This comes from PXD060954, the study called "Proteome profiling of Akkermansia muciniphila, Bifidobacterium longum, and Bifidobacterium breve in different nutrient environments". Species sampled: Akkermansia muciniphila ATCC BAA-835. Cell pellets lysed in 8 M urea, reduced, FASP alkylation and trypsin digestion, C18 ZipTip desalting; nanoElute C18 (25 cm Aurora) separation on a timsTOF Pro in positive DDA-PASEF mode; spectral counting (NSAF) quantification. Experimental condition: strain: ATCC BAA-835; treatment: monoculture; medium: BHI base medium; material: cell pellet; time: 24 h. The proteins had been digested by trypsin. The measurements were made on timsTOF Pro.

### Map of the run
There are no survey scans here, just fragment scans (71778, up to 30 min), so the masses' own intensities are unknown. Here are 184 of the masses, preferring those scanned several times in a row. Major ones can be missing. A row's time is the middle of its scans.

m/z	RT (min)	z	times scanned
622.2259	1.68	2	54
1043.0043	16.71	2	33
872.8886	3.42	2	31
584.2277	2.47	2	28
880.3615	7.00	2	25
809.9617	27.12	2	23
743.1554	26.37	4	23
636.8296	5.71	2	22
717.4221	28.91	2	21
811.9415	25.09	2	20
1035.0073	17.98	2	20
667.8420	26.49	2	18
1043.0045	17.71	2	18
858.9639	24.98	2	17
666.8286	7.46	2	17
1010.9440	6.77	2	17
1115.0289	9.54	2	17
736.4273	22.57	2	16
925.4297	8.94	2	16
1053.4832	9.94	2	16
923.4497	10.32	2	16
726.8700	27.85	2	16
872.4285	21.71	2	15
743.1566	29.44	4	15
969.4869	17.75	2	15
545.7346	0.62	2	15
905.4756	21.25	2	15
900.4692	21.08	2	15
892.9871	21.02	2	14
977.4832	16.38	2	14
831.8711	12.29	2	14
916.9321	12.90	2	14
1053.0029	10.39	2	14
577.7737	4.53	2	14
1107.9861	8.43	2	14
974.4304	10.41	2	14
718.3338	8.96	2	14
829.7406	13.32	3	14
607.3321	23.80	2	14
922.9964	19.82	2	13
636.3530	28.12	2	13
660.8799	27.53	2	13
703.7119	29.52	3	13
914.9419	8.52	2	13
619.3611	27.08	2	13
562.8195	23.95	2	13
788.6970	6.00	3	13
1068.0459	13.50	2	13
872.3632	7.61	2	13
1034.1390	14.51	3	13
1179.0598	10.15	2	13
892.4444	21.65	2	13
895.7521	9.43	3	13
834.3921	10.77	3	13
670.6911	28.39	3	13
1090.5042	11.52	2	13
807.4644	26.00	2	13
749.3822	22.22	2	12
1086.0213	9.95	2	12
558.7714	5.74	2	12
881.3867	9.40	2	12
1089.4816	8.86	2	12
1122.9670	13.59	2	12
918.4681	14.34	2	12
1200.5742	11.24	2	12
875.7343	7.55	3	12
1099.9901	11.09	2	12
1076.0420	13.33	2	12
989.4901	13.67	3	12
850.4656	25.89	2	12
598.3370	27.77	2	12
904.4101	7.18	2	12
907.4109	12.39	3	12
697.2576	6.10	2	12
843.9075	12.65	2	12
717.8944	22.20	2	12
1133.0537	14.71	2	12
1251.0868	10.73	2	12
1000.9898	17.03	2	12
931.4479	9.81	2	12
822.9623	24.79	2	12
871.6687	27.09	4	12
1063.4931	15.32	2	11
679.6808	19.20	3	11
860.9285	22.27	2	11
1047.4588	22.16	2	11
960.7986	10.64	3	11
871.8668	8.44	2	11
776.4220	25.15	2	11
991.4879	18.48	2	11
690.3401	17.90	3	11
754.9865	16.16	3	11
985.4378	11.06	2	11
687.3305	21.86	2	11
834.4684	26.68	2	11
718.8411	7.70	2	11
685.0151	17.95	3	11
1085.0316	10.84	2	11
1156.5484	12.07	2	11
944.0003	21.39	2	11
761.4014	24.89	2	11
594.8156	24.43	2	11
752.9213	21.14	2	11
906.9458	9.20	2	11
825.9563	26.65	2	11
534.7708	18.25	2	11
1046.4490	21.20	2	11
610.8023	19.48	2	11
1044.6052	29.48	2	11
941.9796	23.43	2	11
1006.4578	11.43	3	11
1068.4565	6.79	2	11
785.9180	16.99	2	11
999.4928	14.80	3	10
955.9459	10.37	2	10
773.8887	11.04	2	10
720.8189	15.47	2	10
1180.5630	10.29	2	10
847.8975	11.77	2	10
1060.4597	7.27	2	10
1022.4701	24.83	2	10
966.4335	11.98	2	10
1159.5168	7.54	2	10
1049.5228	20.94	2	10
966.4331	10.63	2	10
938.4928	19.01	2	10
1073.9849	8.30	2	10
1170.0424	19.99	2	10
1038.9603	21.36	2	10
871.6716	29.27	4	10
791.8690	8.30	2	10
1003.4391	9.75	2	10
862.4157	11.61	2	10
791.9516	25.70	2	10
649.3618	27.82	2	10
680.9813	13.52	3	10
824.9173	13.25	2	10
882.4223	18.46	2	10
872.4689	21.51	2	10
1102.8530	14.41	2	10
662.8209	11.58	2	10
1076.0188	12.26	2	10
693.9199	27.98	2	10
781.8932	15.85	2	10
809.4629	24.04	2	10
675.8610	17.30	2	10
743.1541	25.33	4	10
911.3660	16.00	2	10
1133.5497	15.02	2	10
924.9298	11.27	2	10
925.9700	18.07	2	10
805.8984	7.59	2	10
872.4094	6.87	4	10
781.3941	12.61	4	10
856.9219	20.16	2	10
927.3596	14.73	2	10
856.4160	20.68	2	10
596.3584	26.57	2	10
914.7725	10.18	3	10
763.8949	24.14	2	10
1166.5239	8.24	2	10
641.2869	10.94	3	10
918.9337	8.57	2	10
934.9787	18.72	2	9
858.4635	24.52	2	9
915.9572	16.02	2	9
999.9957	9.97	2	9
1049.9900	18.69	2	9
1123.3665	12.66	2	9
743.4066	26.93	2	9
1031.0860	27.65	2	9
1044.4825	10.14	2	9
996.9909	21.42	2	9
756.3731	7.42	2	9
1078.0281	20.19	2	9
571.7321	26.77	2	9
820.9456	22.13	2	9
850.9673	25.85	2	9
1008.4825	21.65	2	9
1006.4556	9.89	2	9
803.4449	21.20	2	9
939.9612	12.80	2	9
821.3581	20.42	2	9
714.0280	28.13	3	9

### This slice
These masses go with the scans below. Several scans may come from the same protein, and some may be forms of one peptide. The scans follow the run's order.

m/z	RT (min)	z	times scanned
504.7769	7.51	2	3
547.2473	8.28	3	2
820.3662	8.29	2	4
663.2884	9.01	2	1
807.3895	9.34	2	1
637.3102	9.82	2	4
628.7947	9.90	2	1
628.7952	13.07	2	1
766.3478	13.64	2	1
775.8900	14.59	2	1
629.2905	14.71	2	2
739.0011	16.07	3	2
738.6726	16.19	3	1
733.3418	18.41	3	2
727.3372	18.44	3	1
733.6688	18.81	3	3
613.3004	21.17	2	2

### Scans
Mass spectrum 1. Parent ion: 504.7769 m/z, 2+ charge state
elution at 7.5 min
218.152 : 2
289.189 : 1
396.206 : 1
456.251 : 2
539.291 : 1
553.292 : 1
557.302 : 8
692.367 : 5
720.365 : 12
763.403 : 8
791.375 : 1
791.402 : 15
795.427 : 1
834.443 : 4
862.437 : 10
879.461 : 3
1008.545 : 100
Assignments: 218.152: y2 +AK, 289.189: y3 +A, 553.292: y5 +TY, 795.427: y7 +IE, 456.251: b4, 557.302: b5 +T, 720.365: b6 +Y, 791.402: b7 +A, 396.206: b7(2+), 862.437: b8 +A, 539.291: b5-H2O, 692.367: a6, 763.403: a7, 834.443: a8, 1008.545: precursor
Candidate: GRIETYAAK, probability 99%

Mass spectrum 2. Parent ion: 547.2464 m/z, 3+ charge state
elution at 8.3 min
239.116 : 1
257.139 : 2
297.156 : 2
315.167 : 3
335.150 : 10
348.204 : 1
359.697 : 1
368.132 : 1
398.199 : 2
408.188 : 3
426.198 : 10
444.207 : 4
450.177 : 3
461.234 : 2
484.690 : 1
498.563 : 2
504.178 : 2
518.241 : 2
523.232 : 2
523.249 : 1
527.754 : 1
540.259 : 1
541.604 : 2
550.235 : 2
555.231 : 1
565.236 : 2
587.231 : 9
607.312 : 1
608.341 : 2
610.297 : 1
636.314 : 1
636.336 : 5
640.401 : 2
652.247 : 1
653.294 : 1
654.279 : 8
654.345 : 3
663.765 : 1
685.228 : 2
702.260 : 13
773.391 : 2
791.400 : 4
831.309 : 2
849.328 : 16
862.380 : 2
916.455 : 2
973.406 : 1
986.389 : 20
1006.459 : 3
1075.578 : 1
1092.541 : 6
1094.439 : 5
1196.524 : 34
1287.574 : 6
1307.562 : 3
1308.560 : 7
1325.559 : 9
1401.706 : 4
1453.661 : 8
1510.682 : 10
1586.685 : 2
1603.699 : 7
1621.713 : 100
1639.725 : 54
Assignments: 335.150: y2 +C[+57.0215]R, 450.177: y3 +D, 587.231: y4 +H, 702.260: y5 +D, 849.328: y6 +F, 986.389: y7 +H, 550.235: y8(2+) +I, 1196.524: y9 +P, 1325.559: y10 +E, 1453.661: y11 +K, 1510.682: y12 +G, 315.167: b3 +EGK, 444.207: b4 +E, 654.345: b6 +PI, 791.400: b7 +H, 653.294: b11(2+), 685.228: y5-NH3, 831.309: y6-H2O, 484.690: y7-H2O(2+), 1307.562: y10-H2O, 654.279: y10-H2O(2+), 297.156: b3-H2O, 426.198: b4-H2O, 523.249: b5-H2O, 636.336: b6-H2O, 773.391: b7-H2O, 518.241: b9-H2O(2+), 1287.574: b11-H2O, 1639.725: precursor, 348.204: int(PIH), 610.297: int(PIHFD)
Candidate: EGKEPIHFDHDC[+57.0215]R, probability 99%

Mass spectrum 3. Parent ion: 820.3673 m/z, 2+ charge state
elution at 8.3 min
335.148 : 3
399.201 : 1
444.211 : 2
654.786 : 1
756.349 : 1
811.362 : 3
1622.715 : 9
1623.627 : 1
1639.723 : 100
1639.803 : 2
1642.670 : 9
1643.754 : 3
Assignments: 335.148: y2 +C[+57.0215]R, 444.211: b4, 654.786: y10-NH3(2+), 811.362: precursor-H2O(2+), 1639.723: precursor
Candidate: EGKEPIHFDHDC[+57.0215]R, probability 60%

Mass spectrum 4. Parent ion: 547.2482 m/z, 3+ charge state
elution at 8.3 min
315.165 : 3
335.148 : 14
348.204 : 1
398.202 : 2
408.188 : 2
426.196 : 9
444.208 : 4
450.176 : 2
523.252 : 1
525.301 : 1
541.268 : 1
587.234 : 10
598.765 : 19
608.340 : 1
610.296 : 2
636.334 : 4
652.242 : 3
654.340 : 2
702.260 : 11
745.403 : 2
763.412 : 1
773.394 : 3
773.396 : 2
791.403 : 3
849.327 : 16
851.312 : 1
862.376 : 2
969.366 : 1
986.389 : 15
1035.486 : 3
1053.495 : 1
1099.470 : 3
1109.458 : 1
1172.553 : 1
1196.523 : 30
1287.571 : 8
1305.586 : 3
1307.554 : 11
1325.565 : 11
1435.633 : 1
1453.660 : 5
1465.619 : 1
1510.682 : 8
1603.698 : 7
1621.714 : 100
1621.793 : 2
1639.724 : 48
The same precursor as scan 2 and at about the same time. Shared peaks include scan 2's y4, y5, y6, y7, y9, y10, y11 and y12.
Assignments: 335.148: y2 +C[+57.0215]R, 450.176: y3 +D, 587.234: y4 +H, 702.260: y5 +D, 849.327: y6 +F, 986.389: y7 +H, 1099.470: y8 +I, 1196.523: y9 +P, 598.765: y9(2+), 1325.565: y10 +E, 1453.660: y11 +K, 1510.682: y12 +G, 315.165: b3 +EGK, 444.208: b4 +E, 654.340: b6 +PI, 791.403: b7 +H, 1053.495: b9 +FD, 1305.586: b11 +HD, 1465.619: b12 +C[+57.0215], 969.366: y7-NH3, 1307.554: y10-H2O, 426.196: b4-H2O, 523.252: b5-H2O, 636.334: b6-H2O, 773.394: b7-H2O, 1035.486: b9-H2O, 1172.553: b10-H2O, 1287.571: b11-H2O, 763.412: a7, 1639.724: precursor, 348.204: int(PIH), 610.296: int(PIHFD)
Candidate: EGKEPIHFDHDC[+57.0215]R, probability 99%

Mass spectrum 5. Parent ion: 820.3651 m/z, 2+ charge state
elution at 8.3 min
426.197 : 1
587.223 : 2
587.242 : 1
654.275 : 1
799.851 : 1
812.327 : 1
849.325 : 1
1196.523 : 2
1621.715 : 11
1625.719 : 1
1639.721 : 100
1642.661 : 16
The same neutral mass as scan 2, at another charge and at about the same time. The peaks in common include that scan's y4, y6 and y9.
Assignments: 587.242: y4, 849.325: y6 +FD, 1196.523: y9 +PIH, 654.275: y10-H2O(2+), 426.197: b4-H2O, 1639.721: precursor
Candidate: EGKEPIHFDHDC[+57.0215]R, probability 90%

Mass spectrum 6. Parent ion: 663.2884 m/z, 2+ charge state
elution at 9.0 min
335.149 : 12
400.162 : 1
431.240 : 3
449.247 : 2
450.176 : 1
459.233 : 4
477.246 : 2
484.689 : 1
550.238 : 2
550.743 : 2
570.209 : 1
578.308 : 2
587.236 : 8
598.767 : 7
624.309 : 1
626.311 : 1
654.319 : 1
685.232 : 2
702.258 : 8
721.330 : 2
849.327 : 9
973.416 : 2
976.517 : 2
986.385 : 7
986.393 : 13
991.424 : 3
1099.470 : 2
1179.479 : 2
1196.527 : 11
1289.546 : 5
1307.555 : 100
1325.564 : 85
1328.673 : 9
Against scan 5, the neutral mass is about 314.15 Da lighter. The peaks in common include scan 5's y4, y6 and y9.
Assignments: 335.149: y2 +C[+57.0215]R, 450.176: y3 +D, 587.236: y4 +H, 702.258: y5 +D, 849.327: y6 +F, 986.393: y7 +H, 1099.470: y8 +I, 550.238: y8(2+), 1196.527: y9 +P, 598.767: y9(2+), 477.246: b4, 624.309: b5 +F, 991.424: b8 +DHD, 570.209: y4-NH3, 685.232: y5-NH3, 484.689: y7-H2O(2+), 459.233: b4-H2O, 721.330: b6-H2O, 973.416: b8-H2O, 449.247: a4, 1325.564: precursor, 400.162: int(HFD), 550.743: y8(2+) isotope
Candidate: EPIHFDHDC[+57.0215]R, probability 99%

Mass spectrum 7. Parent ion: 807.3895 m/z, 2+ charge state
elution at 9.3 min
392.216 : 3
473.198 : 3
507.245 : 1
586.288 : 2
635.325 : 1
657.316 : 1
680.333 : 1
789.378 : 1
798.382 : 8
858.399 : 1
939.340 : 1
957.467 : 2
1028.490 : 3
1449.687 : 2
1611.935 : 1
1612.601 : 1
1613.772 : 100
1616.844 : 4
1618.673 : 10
Assignments: 392.216: y4, 507.245: y5 +D, 858.399: y8 +DHV, 957.467: y9 +V, 1028.490: y10 +A, 635.325: y12(2+) +QI, 473.198: b4, 586.288: b5 +I, 657.316: b6 +A, 1449.687: b14-H2O, 798.382: precursor-H2O(2+), 1613.772: precursor
Candidate: ESQQIAVDHVDSGTK, probability 99%

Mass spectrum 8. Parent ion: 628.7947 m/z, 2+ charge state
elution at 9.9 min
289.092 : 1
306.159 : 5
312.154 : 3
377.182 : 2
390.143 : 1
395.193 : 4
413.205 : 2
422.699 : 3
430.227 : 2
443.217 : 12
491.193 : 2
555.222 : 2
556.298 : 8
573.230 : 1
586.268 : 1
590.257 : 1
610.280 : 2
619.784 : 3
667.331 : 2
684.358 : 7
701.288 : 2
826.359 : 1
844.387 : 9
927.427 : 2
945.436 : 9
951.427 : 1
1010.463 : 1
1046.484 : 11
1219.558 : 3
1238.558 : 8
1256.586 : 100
Assignments: 306.159: y2 +MR, 443.217: y3 +H, 556.298: y4 +L, 684.358: y5 +Q, 844.387: y6 +C[+57.0215], 422.699: y6(2+), 945.436: y7 +T, 1046.484: y8 +T, 312.154: b3 +[-17.0265]-QVT, 413.205: b4 +T, 573.230: b5 +C[+57.0215], 701.288: b6 +Q, 951.427: b8 +LH, 667.331: y5-NH3, 927.427: y7-H2O, 395.193: b4-H2O, 555.222: b5-H2O, 619.784: precursor-H2O(2+), 1256.586: precursor, 390.143: int(TC[+57.0215]Q), 491.193: int(TTC[+57.0215]Q)
Candidate: [-17.0265]-QVTTC[+57.0215]QLHMR, probability 99%

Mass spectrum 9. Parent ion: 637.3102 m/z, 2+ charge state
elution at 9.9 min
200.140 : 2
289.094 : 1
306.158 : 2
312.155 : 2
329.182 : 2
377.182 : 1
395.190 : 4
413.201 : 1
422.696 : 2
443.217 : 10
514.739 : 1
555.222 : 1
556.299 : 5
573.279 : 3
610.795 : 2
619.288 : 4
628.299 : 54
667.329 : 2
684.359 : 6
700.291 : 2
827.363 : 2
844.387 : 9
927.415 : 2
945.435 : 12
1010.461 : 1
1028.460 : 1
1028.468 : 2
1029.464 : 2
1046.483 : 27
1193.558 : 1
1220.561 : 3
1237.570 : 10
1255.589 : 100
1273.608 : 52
Compared with scan 8, the neutral mass is about 17.03 Da heavier. Recurring here: scan 8's y2, y3, y4, y5, y6, y6(2+), y7 and y8. Shifted by that mass: that scan's b3 to 329.182.
Assignments: 306.158: y2 +MR, 443.217: y3 +H, 556.299: y4 +L, 684.359: y5 +Q, 844.387: y6 +C[+57.0215], 422.696: y6(2+), 945.435: y7 +T, 1046.483: y8 +T, 573.279: y9(2+) +V, 329.182: b3 +QVT, 667.329: y5-NH3, 827.363: y6-NH3, 1028.468: y8-H2O, 1029.464: y8-NH3, 514.739: y8-H2O(2+), 312.155: b3-NH3, 413.201: b4-NH3, 200.140: a2, 628.299: precursor-H2O(2+), 1273.608: precursor, 289.094: int(C[+57.0215]Q)
Candidate: QVTTC[+57.0215]QLHMR, probability 99%

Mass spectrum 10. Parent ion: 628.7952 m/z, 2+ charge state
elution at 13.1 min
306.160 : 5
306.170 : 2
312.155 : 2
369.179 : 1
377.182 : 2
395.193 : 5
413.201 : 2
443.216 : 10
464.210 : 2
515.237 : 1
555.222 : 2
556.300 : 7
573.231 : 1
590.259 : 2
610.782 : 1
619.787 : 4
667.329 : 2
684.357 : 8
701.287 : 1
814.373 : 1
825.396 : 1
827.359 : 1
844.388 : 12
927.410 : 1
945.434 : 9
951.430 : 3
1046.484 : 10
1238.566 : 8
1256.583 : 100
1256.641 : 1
Same precursor as scan 8, but 3 min later. Shared peaks include that scan's b8, y2, y3, y4, y5, y6, y7 and y8.
Assignments: 306.160: y2 +MR, 443.216: y3 +H, 556.300: y4 +L, 684.357: y5 +Q, 844.388: y6 +C[+57.0215], 945.434: y7 +T, 1046.484: y8 +T, 312.155: b3 +[-17.0265]-QVT, 413.201: b4 +T, 573.231: b5 +C[+57.0215], 701.287: b6 +Q, 814.373: b7 +L, 951.430: b8 +H, 667.329: y5-NH3, 827.359: y6-NH3, 395.193: b4-H2O, 555.222: b5-H2O, 619.787: precursor-H2O(2+), 1256.583: precursor
Candidate: [-17.0265]-QVTTC[+57.0215]QLHMR, probability 99%

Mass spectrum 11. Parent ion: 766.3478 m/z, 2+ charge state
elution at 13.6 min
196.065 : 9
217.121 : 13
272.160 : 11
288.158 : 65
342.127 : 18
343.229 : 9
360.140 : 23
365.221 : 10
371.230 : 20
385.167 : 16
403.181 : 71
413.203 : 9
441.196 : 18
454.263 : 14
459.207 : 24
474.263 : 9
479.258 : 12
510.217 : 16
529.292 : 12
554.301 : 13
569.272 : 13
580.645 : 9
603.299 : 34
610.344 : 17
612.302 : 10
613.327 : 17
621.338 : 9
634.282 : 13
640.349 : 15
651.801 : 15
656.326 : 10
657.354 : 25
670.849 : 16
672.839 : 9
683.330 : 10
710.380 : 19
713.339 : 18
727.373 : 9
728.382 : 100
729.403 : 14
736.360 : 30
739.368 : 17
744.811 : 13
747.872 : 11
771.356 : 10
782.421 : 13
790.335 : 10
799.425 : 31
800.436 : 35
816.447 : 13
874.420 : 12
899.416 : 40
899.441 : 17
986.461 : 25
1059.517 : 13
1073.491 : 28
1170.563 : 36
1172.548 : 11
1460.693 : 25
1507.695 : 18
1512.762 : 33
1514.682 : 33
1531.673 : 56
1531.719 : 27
Assignments: 474.263: y4, 621.338: y5 +F, 736.360: y6 +D, 899.416: y7 +Y, 986.461: y8 +S, 1073.491: y9 +S, 1172.548: y10 +V, 360.140: b3 +ETE, 459.207: b4 +V, 342.127: b3-H2O, 441.196: b4-H2O
Candidate: ETEVSSYDFNNVK, probability 99%

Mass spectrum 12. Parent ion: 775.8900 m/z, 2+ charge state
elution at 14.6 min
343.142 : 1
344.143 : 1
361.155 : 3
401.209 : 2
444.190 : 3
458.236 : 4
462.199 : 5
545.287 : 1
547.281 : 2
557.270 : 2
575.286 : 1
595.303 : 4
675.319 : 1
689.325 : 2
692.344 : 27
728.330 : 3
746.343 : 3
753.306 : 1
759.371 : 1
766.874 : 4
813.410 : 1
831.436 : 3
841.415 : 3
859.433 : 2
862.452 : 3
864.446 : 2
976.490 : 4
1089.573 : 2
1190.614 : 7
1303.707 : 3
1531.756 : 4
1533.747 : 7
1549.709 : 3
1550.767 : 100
Assignments: 401.209: y3 +PER, 458.236: y4 +G, 595.303: y5 +H, 692.344: y6 +P, 862.452: y8 +GI, 976.490: y9 +N, 1089.573: y10 +I, 545.287: y10(2+), 1190.614: y11 +T, 1303.707: y12 +L, 361.155: b3 +C[+57.0215]SL, 462.199: b4 +T, 575.286: b5 +I, 689.325: b6 +N, 746.343: b7 +G, 859.433: b8 +I, 547.281: b10(2+) +PH, 675.319: y6-NH3, 343.142: b3-H2O, 444.190: b4-H2O, 557.270: b5-H2O, 728.330: b7-H2O, 841.415: b8-H2O, 831.436: a8, 766.874: precursor-H2O(2+), 1550.767: precursor
Candidate: C[+57.0215]SLTINGIPHGPER, probability 99%

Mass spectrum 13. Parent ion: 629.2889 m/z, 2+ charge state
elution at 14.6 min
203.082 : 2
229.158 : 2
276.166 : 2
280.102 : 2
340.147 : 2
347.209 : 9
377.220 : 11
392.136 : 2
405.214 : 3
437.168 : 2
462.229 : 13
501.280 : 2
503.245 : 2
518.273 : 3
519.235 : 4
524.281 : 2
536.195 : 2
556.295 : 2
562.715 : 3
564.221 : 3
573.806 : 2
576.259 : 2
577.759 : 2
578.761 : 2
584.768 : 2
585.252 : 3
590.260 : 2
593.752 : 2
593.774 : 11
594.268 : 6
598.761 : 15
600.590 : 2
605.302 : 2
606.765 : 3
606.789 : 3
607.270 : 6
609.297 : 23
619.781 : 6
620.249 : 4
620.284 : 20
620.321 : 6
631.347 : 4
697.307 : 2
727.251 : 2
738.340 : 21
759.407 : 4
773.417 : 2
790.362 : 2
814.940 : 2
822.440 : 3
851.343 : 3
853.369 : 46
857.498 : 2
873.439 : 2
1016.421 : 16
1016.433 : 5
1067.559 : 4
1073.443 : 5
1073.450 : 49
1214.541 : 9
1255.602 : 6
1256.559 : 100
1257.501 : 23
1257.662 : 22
Assignments: 276.166: y2 +TR, 347.209: y3 +A, 462.229: y4 +D, 609.297: y5 +F, 738.340: y6 +E, 853.369: y7 +D, 1016.433: y8 +Y, 1073.450: y9 +G, 593.774: y10(2+) +I, 405.214: b4, 584.768: y10-H2O(2+), 585.252: y10-NH3(2+), 377.220: a4, 620.284: precursor-H2O(2+)
Candidate: AIGYDEFDATR, probability 99%

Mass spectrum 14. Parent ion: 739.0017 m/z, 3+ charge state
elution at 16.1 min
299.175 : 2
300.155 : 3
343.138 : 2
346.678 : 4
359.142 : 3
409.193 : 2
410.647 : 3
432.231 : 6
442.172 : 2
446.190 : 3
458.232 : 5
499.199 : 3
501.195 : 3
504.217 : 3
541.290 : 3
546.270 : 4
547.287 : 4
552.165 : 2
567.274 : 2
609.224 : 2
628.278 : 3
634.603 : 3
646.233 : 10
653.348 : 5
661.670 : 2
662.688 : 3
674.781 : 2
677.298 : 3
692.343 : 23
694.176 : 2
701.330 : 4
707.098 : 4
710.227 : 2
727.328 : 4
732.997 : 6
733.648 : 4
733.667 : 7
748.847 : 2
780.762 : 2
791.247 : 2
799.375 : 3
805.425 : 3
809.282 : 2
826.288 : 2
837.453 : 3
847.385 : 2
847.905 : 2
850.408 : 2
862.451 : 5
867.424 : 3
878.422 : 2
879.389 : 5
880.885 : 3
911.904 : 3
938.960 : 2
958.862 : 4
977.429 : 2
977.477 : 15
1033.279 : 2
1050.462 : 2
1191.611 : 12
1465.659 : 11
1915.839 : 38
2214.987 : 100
Relative to scan 12, the neutral mass is about 664.22 Da heavier. The peaks in common include that scan's y4, y6 and y8. Moved by the same mass, divided by the ion's charge: that scan's b10(2+) to 879.389 (b16(2+) here).
Assignments: 458.232: y4, 692.343: y6 +PH, 346.678: y6(2+), 805.425: y7 +I, 862.451: y8 +G, 977.477: y9 +N[+0.9840], 1191.611: y11 +TI, 878.422: y16(2+), 1915.839: y17 +C[+57.0215], 300.155: b3 +EGI, 879.389: b16(2+), 442.172: b4-H2O, 499.199: b5-H2O, 646.233: b6-H2O, 732.997: precursor-H2O(3+), 2214.987: precursor
Candidate: EGIC[+57.0215]GM[+15.9949]C[+57.0215]SLTIN[+0.9840]GIPHGPER, probability 90%

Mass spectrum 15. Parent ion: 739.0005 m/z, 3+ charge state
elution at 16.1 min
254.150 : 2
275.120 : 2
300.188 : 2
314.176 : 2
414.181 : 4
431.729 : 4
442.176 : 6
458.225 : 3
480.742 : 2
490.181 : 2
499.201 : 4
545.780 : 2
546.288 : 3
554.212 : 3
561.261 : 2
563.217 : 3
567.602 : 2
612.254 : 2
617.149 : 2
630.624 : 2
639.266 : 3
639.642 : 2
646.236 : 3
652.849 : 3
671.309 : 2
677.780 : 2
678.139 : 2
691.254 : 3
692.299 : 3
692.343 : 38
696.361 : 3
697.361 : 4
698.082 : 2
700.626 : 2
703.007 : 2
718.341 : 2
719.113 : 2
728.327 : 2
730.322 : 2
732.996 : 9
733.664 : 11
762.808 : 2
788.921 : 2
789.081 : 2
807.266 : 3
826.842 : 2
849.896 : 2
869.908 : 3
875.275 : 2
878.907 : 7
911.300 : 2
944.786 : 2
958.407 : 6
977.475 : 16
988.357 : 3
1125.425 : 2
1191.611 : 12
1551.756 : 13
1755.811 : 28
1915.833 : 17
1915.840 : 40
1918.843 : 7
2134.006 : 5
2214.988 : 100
The same precursor as scan 14 and at about the same time. The peaks in common include that scan's y6, y9, y11 and y17.
Assignments: 692.343: y6, 431.729: y8(2+) +GI, 977.475: y9 +N[+0.9840], 545.780: y10(2+) +I, 1191.611: y11 +T, 652.849: y12(2+) +L, 696.361: y13(2+) +S, 1551.756: y14 +C[+57.0215], 849.896: y15(2+) +M[+15.9949], 1755.811: y16 +G, 1915.840: y17 +C[+57.0215], 911.300: b8, 1125.425: b10 +LT, 869.908: y16-NH3(2+), 442.176: b4-H2O, 499.201: b5-H2O, 646.236: b6-H2O, 732.996: precursor-H2O(3+), 2214.988: precursor
Candidate: EGIC[+57.0215]GM[+15.9949]C[+57.0215]SLTIN[+0.9840]GIPHGPER, probability 98%

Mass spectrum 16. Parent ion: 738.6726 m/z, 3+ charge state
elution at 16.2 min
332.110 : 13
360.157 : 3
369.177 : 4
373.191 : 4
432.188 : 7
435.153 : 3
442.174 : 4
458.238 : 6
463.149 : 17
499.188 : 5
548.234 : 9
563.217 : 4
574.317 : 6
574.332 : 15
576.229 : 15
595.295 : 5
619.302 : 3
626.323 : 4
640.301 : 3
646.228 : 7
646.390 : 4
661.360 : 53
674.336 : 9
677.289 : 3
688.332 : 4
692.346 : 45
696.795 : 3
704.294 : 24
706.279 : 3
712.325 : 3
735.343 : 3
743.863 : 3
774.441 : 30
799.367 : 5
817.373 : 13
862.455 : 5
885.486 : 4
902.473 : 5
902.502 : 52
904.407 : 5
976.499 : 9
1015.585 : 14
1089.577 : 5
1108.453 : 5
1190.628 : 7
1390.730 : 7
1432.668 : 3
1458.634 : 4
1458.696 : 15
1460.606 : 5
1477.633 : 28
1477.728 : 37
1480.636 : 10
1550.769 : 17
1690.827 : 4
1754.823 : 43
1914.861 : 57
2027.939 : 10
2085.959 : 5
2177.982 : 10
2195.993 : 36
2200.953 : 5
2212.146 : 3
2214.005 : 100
Compared with scan 15, this peptide measures about 0.98 Da lighter. Shared peaks include scan 15's y6. Moved by the same mass: that scan's y9 to 976.499, y11 to 1190.628, y14 to 1550.769, y16 to 1754.823, y17 to 1914.861.
Assignments: 458.238: y4, 595.295: y5 +H, 692.346: y6 +P, 862.455: y8 +GI, 976.499: y9 +N, 1089.577: y10 +I, 1190.628: y11 +T, 1390.730: y13 +SL, 1550.769: y14 +C[+57.0215], 1754.823: y16 +GM[+15.9949], 1914.861: y17 +C[+57.0215], 2027.939: y18 +I, 674.336: y6-H2O, 1690.827: y16-CH4SO, 442.174: b4-H2O, 646.228: b6-H2O, 2214.005: precursor
Candidate: EGIC[+57.0215]GM[+15.9949]C[+57.0215]SLTINGIPHGPER, probability 99%
Another precursor seems to contribute: SEDMIQISGTVAAR, 2+, precursor 739.37. Ions: 332.110: b3, 463.149: b4, 574.332: y6, 576.229: b5, 661.360: y7, 704.294: b6, 774.441: y8, 817.373: b7, 902.502: y9, 904.407: b8, 1015.585: y10

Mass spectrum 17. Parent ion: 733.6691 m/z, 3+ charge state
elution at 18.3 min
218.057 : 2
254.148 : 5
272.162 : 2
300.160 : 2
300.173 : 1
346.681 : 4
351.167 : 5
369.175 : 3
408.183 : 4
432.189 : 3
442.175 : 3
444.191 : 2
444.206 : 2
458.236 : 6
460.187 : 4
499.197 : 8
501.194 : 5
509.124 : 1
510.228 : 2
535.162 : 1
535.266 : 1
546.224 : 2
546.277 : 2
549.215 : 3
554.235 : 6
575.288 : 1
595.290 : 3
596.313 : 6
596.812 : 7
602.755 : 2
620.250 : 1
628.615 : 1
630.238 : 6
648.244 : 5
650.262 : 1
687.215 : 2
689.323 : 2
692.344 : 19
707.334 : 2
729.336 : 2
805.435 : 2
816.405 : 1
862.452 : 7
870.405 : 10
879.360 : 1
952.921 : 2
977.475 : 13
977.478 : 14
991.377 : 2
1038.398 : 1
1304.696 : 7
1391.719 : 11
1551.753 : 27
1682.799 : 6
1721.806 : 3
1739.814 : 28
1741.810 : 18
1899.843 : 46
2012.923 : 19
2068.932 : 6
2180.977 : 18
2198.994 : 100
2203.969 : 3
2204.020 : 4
Relative to scan 15, this peptide measures about 15.99 Da lighter. The peaks in common include that scan's y6, y9 and y14. Shifted by that mass: scan 15's y16 to 1739.814, y17 to 1899.843.
Assignments: 458.236: y4, 595.290: y5 +H, 692.344: y6 +P, 346.681: y6(2+), 805.435: y7 +I, 862.452: y8 +G, 977.478: y9 +N[+0.9840], 596.313: y11(2+) +TI, 1304.696: y12 +L, 1391.719: y13 +S, 1551.753: y14 +C[+57.0215], 1682.799: y15 +M, 1739.814: y16 +G, 870.405: y16(2+), 1899.843: y17 +C[+57.0215], 2012.923: y18 +I, 300.160: b3 +EGI, 460.187: b4 +C[+57.0215], 648.244: b6 +GM, 1721.806: y16-H2O, 442.175: b4-H2O, 499.197: b5-H2O, 630.238: b6-H2O, 272.162: a3, 432.189: a4, 620.250: a6, 2198.994: precursor, 596.812: y11(2+) isotope
Candidate: EGIC[+57.0215]GMC[+57.0215]SLTIN[+0.9840]GIPHGPER, probability 99%

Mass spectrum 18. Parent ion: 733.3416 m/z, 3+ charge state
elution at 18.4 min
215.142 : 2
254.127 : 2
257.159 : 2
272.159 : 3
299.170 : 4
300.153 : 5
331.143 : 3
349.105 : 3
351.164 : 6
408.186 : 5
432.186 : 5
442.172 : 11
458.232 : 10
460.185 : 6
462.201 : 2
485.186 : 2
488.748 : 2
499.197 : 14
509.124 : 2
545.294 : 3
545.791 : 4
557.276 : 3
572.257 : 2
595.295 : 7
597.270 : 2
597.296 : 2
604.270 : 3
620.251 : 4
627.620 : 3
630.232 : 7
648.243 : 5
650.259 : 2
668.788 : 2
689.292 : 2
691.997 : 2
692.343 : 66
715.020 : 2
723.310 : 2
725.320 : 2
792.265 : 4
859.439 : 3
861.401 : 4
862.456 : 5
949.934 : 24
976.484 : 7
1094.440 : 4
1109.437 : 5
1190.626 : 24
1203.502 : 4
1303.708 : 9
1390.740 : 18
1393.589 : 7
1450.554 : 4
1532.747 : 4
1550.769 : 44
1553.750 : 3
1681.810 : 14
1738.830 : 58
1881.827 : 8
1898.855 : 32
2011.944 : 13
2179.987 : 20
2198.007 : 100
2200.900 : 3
Against scan 17, this peptide measures about 0.98 Da lighter. Shared peaks include scan 17's b3, b4, b6, y4, y5, y6 and y8. Shifted by that mass: that scan's y9 to 976.484, y12 to 1303.708, y13 to 1390.740, y14 to 1550.769, y15 to 1681.810.
Assignments: 458.232: y4, 595.295: y5 +H, 692.343: y6 +P, 862.456: y8 +GI, 976.484: y9 +N, 488.748: y9(2+), 545.294: y10(2+) +I, 1190.626: y11 +T, 1303.708: y12 +L, 1390.740: y13 +S, 1550.769: y14 +C[+57.0215], 1681.810: y15 +M, 1738.830: y16 +G, 1898.855: y17 +C[+57.0215], 949.934: y17(2+), 2011.944: y18 +I, 300.153: b3 +EGI, 460.185: b4 +C[+57.0215], 648.243: b6 +GM, 1109.437: b10, 1393.589: b13 +ING, 1532.747: y14-H2O, 861.401: y16-NH3(2+), 1881.827: y17-NH3, 442.172: b4-H2O, 499.197: b5-H2O, 630.232: b6-H2O, 272.159: a3, 620.251: a6, 2198.007: precursor, 331.143: int(GIC[+57.0215]), 462.201: int(C[+57.0215]SLT), 545.791: y10(2+) isotope
Candidate: EGIC[+57.0215]GMC[+57.0215]SLTINGIPHGPER, probability 99%

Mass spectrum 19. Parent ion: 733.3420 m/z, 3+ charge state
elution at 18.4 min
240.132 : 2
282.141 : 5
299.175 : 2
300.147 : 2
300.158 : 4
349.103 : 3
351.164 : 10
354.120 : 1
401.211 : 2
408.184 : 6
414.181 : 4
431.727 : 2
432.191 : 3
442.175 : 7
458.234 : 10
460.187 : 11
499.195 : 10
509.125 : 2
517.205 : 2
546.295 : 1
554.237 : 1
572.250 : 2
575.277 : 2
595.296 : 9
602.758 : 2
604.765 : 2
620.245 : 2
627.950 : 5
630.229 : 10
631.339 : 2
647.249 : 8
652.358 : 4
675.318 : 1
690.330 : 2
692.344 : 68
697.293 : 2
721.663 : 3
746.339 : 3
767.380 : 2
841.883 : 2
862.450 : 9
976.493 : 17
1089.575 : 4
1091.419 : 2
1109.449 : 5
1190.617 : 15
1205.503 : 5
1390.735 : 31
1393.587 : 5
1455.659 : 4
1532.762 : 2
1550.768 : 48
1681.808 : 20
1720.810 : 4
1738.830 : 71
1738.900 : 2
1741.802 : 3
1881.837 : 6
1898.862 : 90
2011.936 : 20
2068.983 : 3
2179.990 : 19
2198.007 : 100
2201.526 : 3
The same precursor as scan 18 and at about the same time. Recurring here: scan 18's y9, y11, y13, y14, y15, y16, y17 and y18.
Assignments: 401.211: y3 +PER, 458.234: y4 +G, 595.296: y5 +H, 692.344: y6 +P, 862.450: y8 +GI, 431.727: y8(2+), 976.493: y9 +N, 1089.575: y10 +I, 1190.617: y11 +T, 652.358: y12(2+) +L, 1390.735: y13 +S, 1550.768: y14 +C[+57.0215], 1681.808: y15 +M, 1738.830: y16 +G, 1898.862: y17 +C[+57.0215], 2011.936: y18 +I, 690.330: y19(3+) +G, 460.187: b4, 517.205: b5 +G, 1393.587: b13, 675.318: y6-NH3, 1532.762: y14-H2O, 767.380: y14-NH3(2+), 1720.810: y16-H2O, 1881.837: y17-NH3, 282.141: b3-H2O, 442.175: b4-H2O, 499.195: b5-H2O, 630.229: b6-H2O, 1091.419: b10-H2O, 432.191: a4, 2198.007: precursor, 509.125: int(C[+57.0215]GMC[+57.0215])
Candidate: EGIC[+57.0215]GMC[+57.0215]SLTINGIPHGPER, probability 99%

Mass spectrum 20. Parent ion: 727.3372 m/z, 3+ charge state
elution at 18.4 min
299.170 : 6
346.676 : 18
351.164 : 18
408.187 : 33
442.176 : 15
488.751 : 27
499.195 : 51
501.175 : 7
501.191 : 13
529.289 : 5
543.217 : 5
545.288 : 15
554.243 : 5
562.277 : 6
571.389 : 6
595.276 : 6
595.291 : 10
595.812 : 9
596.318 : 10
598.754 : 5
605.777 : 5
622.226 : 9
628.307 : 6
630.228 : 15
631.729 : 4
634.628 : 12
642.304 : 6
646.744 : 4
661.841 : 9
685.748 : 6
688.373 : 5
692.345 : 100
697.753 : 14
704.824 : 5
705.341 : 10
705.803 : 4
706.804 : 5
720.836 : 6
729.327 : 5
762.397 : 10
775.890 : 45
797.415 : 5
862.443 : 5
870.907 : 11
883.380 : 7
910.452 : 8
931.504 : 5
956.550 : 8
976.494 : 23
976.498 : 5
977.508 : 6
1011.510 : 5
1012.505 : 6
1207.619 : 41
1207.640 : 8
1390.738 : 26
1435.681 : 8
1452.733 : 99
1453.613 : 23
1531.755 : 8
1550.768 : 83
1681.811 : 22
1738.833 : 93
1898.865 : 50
Against scan 18, the neutral mass is about 18.01 Da lighter. Recurring here: scan 18's y9, y9(2+), y10(2+), y13, y14, y15, y16 and y17. Moved by the same mass: that scan's b4 to 442.176, b6 to 630.228.
Assignments: 595.291: y5, 692.345: y6 +P, 346.676: y6(2+), 862.443: y8 +GI, 976.494: y9 +N, 488.751: y9(2+), 545.288: y10(2+) +I, 595.812: y11(2+) +T, 1390.738: y13 +SL, 1550.768: y14 +C[+57.0215], 775.890: y14(2+), 1681.811: y15 +M, 1738.833: y16 +G, 1898.865: y17 +C[+57.0215], 442.176: b4, 499.195: b5 +G, 630.228: b6 +M, 596.318: y11(2+) isotope
Candidate: [-18.0106]-EGIC[+57.0215]GMC[+57.0215]SLTINGIPHGPER, probability 70%

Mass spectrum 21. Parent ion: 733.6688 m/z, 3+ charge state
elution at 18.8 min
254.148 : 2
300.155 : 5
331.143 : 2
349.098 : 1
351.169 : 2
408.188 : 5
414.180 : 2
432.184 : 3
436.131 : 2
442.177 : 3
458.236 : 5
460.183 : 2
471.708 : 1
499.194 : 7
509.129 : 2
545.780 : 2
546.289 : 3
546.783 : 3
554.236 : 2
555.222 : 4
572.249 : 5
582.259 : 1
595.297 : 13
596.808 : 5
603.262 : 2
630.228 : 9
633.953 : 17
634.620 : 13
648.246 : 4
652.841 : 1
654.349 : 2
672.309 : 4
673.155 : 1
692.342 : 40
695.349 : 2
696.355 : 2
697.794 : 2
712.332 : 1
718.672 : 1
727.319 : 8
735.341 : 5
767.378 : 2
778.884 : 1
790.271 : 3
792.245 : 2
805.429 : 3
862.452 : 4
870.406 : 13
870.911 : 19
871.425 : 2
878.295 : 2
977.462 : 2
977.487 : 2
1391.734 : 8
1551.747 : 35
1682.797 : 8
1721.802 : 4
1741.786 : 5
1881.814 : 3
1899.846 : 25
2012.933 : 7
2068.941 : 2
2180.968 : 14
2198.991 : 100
Same precursor as scan 17. Shared peaks include that scan's y8, y9, y13, y14, y15, y16(2+), y17 and y18.
Assignments: 458.236: y4, 595.297: y5 +H, 692.342: y6 +P, 805.429: y7 +I, 862.452: y8 +G, 977.487: y9 +N[+0.9840], 545.780: y10(2+) +I, 652.841: y12(2+) +LT, 1391.734: y13 +S, 696.355: y13(2+), 1551.747: y14 +C[+57.0215], 1682.797: y15 +M, 870.406: y16(2+) +G, 1899.846: y17 +C[+57.0215], 633.953: y17(3+), 2012.933: y18 +I, 300.155: b3 +EGI, 460.183: b4 +C[+57.0215], 648.246: b6 +GM, 1741.786: b16, 767.378: y14-H2O(2+), 1721.802: y16-H2O, 1881.814: y17-H2O, 442.177: b4-H2O, 499.194: b5-H2O, 630.228: b6-H2O, 790.271: b7-H2O, 2198.991: precursor, 331.143: int(GIC[+57.0215]), 349.098: int(C[+57.0215]GM), 436.131: int(GMC[+57.0215]S), 509.129: int(C[+57.0215]GMC[+57.0215]), 870.911: y16(2+) isotope
Candidate: EGIC[+57.0215]GMC[+57.0215]SLTIN[+0.9840]GIPHGPER, probability 99%

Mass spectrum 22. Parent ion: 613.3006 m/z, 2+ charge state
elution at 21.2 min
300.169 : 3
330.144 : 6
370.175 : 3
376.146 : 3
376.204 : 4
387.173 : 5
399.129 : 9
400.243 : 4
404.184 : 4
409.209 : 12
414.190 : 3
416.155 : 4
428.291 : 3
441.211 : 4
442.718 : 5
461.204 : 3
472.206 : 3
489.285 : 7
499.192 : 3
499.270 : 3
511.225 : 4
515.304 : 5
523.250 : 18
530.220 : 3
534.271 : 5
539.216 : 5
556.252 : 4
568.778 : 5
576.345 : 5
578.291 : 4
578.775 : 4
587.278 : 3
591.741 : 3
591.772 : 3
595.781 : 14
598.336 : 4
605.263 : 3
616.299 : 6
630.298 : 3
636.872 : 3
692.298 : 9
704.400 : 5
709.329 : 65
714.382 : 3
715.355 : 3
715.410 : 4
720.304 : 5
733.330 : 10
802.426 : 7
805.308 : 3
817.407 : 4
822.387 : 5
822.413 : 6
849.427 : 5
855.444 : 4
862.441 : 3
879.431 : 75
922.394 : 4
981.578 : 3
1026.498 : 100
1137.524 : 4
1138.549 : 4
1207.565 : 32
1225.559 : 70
Assignments: 409.209: y3 +DFK, 523.250: y4 +N, 709.329: y5 +W, 822.413: y6 +I, 879.431: y7 +G, 1026.498: y8 +F, 817.407: b7, 692.298: y5-NH3, 1137.524: y9-NH3, 568.778: y9-H2O(2+), 330.144: b3-NH3, 387.173: b4-NH3, 499.270: b5-H2O, 300.169: int(IW), 416.155: int(WND)
Candidate: AQFGIWNDFK, probability 99%

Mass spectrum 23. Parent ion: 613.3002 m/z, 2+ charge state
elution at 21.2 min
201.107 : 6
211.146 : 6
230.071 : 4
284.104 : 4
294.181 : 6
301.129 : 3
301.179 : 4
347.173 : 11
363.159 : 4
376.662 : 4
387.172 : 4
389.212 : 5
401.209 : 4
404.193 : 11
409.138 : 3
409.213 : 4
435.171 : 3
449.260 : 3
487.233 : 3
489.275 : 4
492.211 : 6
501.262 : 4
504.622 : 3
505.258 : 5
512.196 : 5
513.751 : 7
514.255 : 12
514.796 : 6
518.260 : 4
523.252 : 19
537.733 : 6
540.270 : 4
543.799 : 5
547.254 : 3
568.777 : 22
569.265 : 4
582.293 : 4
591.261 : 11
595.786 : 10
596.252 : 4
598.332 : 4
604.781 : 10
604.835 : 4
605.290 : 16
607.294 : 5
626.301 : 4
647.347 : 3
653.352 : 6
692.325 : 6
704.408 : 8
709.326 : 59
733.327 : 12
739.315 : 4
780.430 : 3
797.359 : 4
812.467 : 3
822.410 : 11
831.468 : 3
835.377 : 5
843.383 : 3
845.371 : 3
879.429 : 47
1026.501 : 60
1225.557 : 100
Same precursor as scan 22 and at about the same time. Shared peaks include that scan's y3, y4, y5, y6, y7 and y8.
Assignments: 294.181: y2 +FK, 409.213: y3 +D, 523.252: y4 +N, 709.326: y5 +W, 822.410: y6 +I, 879.429: y7 +G, 1026.501: y8 +F, 513.751: y8(2+), 347.173: b3 +AQF, 404.193: b4 +G, 568.777: y9-H2O(2+), 569.265: y9-NH3(2+), 387.172: b4-NH3, 604.781: precursor-NH3(2+), 301.129: int(WN)
Candidate: AQFGIWNDFK, probability 99%

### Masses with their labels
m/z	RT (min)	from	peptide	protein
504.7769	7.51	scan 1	GRIETYAAK	4Fe-4S ferredoxin iron-sulfur binding domain protein (B2UQS8)
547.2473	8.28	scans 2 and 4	EGKEPIHFDHDC[+57.0215]R	4Fe-4S ferredoxin iron-sulfur binding domain protein (B2UQS8)
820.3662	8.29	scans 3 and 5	EGKEPIHFDHDC[+57.0215]R	4Fe-4S ferredoxin iron-sulfur binding domain protein (B2UQS8)
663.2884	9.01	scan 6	EPIHFDHDC[+57.0215]R	4Fe-4S ferredoxin iron-sulfur binding domain protein (B2UQS8)
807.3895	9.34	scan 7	ESQQIAVDHVDSGTK	Phage major capsid protein (B2UL46)
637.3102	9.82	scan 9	QVTTC[+57.0215]QLHMR	4Fe-4S ferredoxin iron-sulfur binding domain protein (B2UQS8)
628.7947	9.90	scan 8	[-17.0265]-QVTTC[+57.0215]QLHMR	4Fe-4S ferredoxin iron-sulfur binding domain protein (B2UQS8)
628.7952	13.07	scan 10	[-17.0265]-QVTTC[+57.0215]QLHMR	4Fe-4S ferredoxin iron-sulfur binding domain protein (B2UQS8)
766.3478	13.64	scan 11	ETEVSSYDFNNVK	Phage major capsid protein (B2UL46)
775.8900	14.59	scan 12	C[+57.0215]SLTINGIPHGPER	4Fe-4S ferredoxin iron-sulfur binding domain protein (B2UQS8)
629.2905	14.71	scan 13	AIGYDEFDATR	Phage major capsid protein (B2UL46)
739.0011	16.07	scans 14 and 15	EGIC[+57.0215]GM[+15.9949]C[+57.0215]SLTIN[+0.9840]GIPHGPER	4Fe-4S ferredoxin iron-sulfur binding domain protein (B2UQS8)
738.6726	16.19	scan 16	EGIC[+57.0215]GM[+15.9949]C[+57.0215]SLTINGIPHGPER	4Fe-4S ferredoxin iron-sulfur binding domain protein (B2UQS8)
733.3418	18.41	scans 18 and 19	EGIC[+57.0215]GMC[+57.0215]SLTINGIPHGPER	4Fe-4S ferredoxin iron-sulfur binding domain protein (B2UQS8)
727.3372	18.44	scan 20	[-18.0106]-EGIC[+57.0215]GMC[+57.0215]SLTINGIPHGPER (uncertain)	4Fe-4S ferredoxin iron-sulfur binding domain protein (B2UQS8), if the peptide is right
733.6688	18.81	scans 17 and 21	EGIC[+57.0215]GMC[+57.0215]SLTIN[+0.9840]GIPHGPER	4Fe-4S ferredoxin iron-sulfur binding domain protein (B2UQS8)
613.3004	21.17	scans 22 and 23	AQFGIWNDFK	Phage major capsid protein (B2UL46)

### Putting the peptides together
- Scans 1, 2, 4, 5, 6, 8, 9, 10, 12, 14, 15, 16, 17, 18, 19 and 21: 6 peptides of 4Fe-4S ferredoxin iron-sulfur binding domain protein (Amuc_0984, B2UQS8). These scans cover residues 21-29 and 51-93 of its 255 residues. Scans 3 and 20 may belong here too.
- Scans 7, 11, 13, 22 and 23: 4 peptides of Phage major capsid protein (Amuc_1497, B2UL46). These scans cover residues 126-136, 185-199, 248-260 and 299-308 of its 349 residues.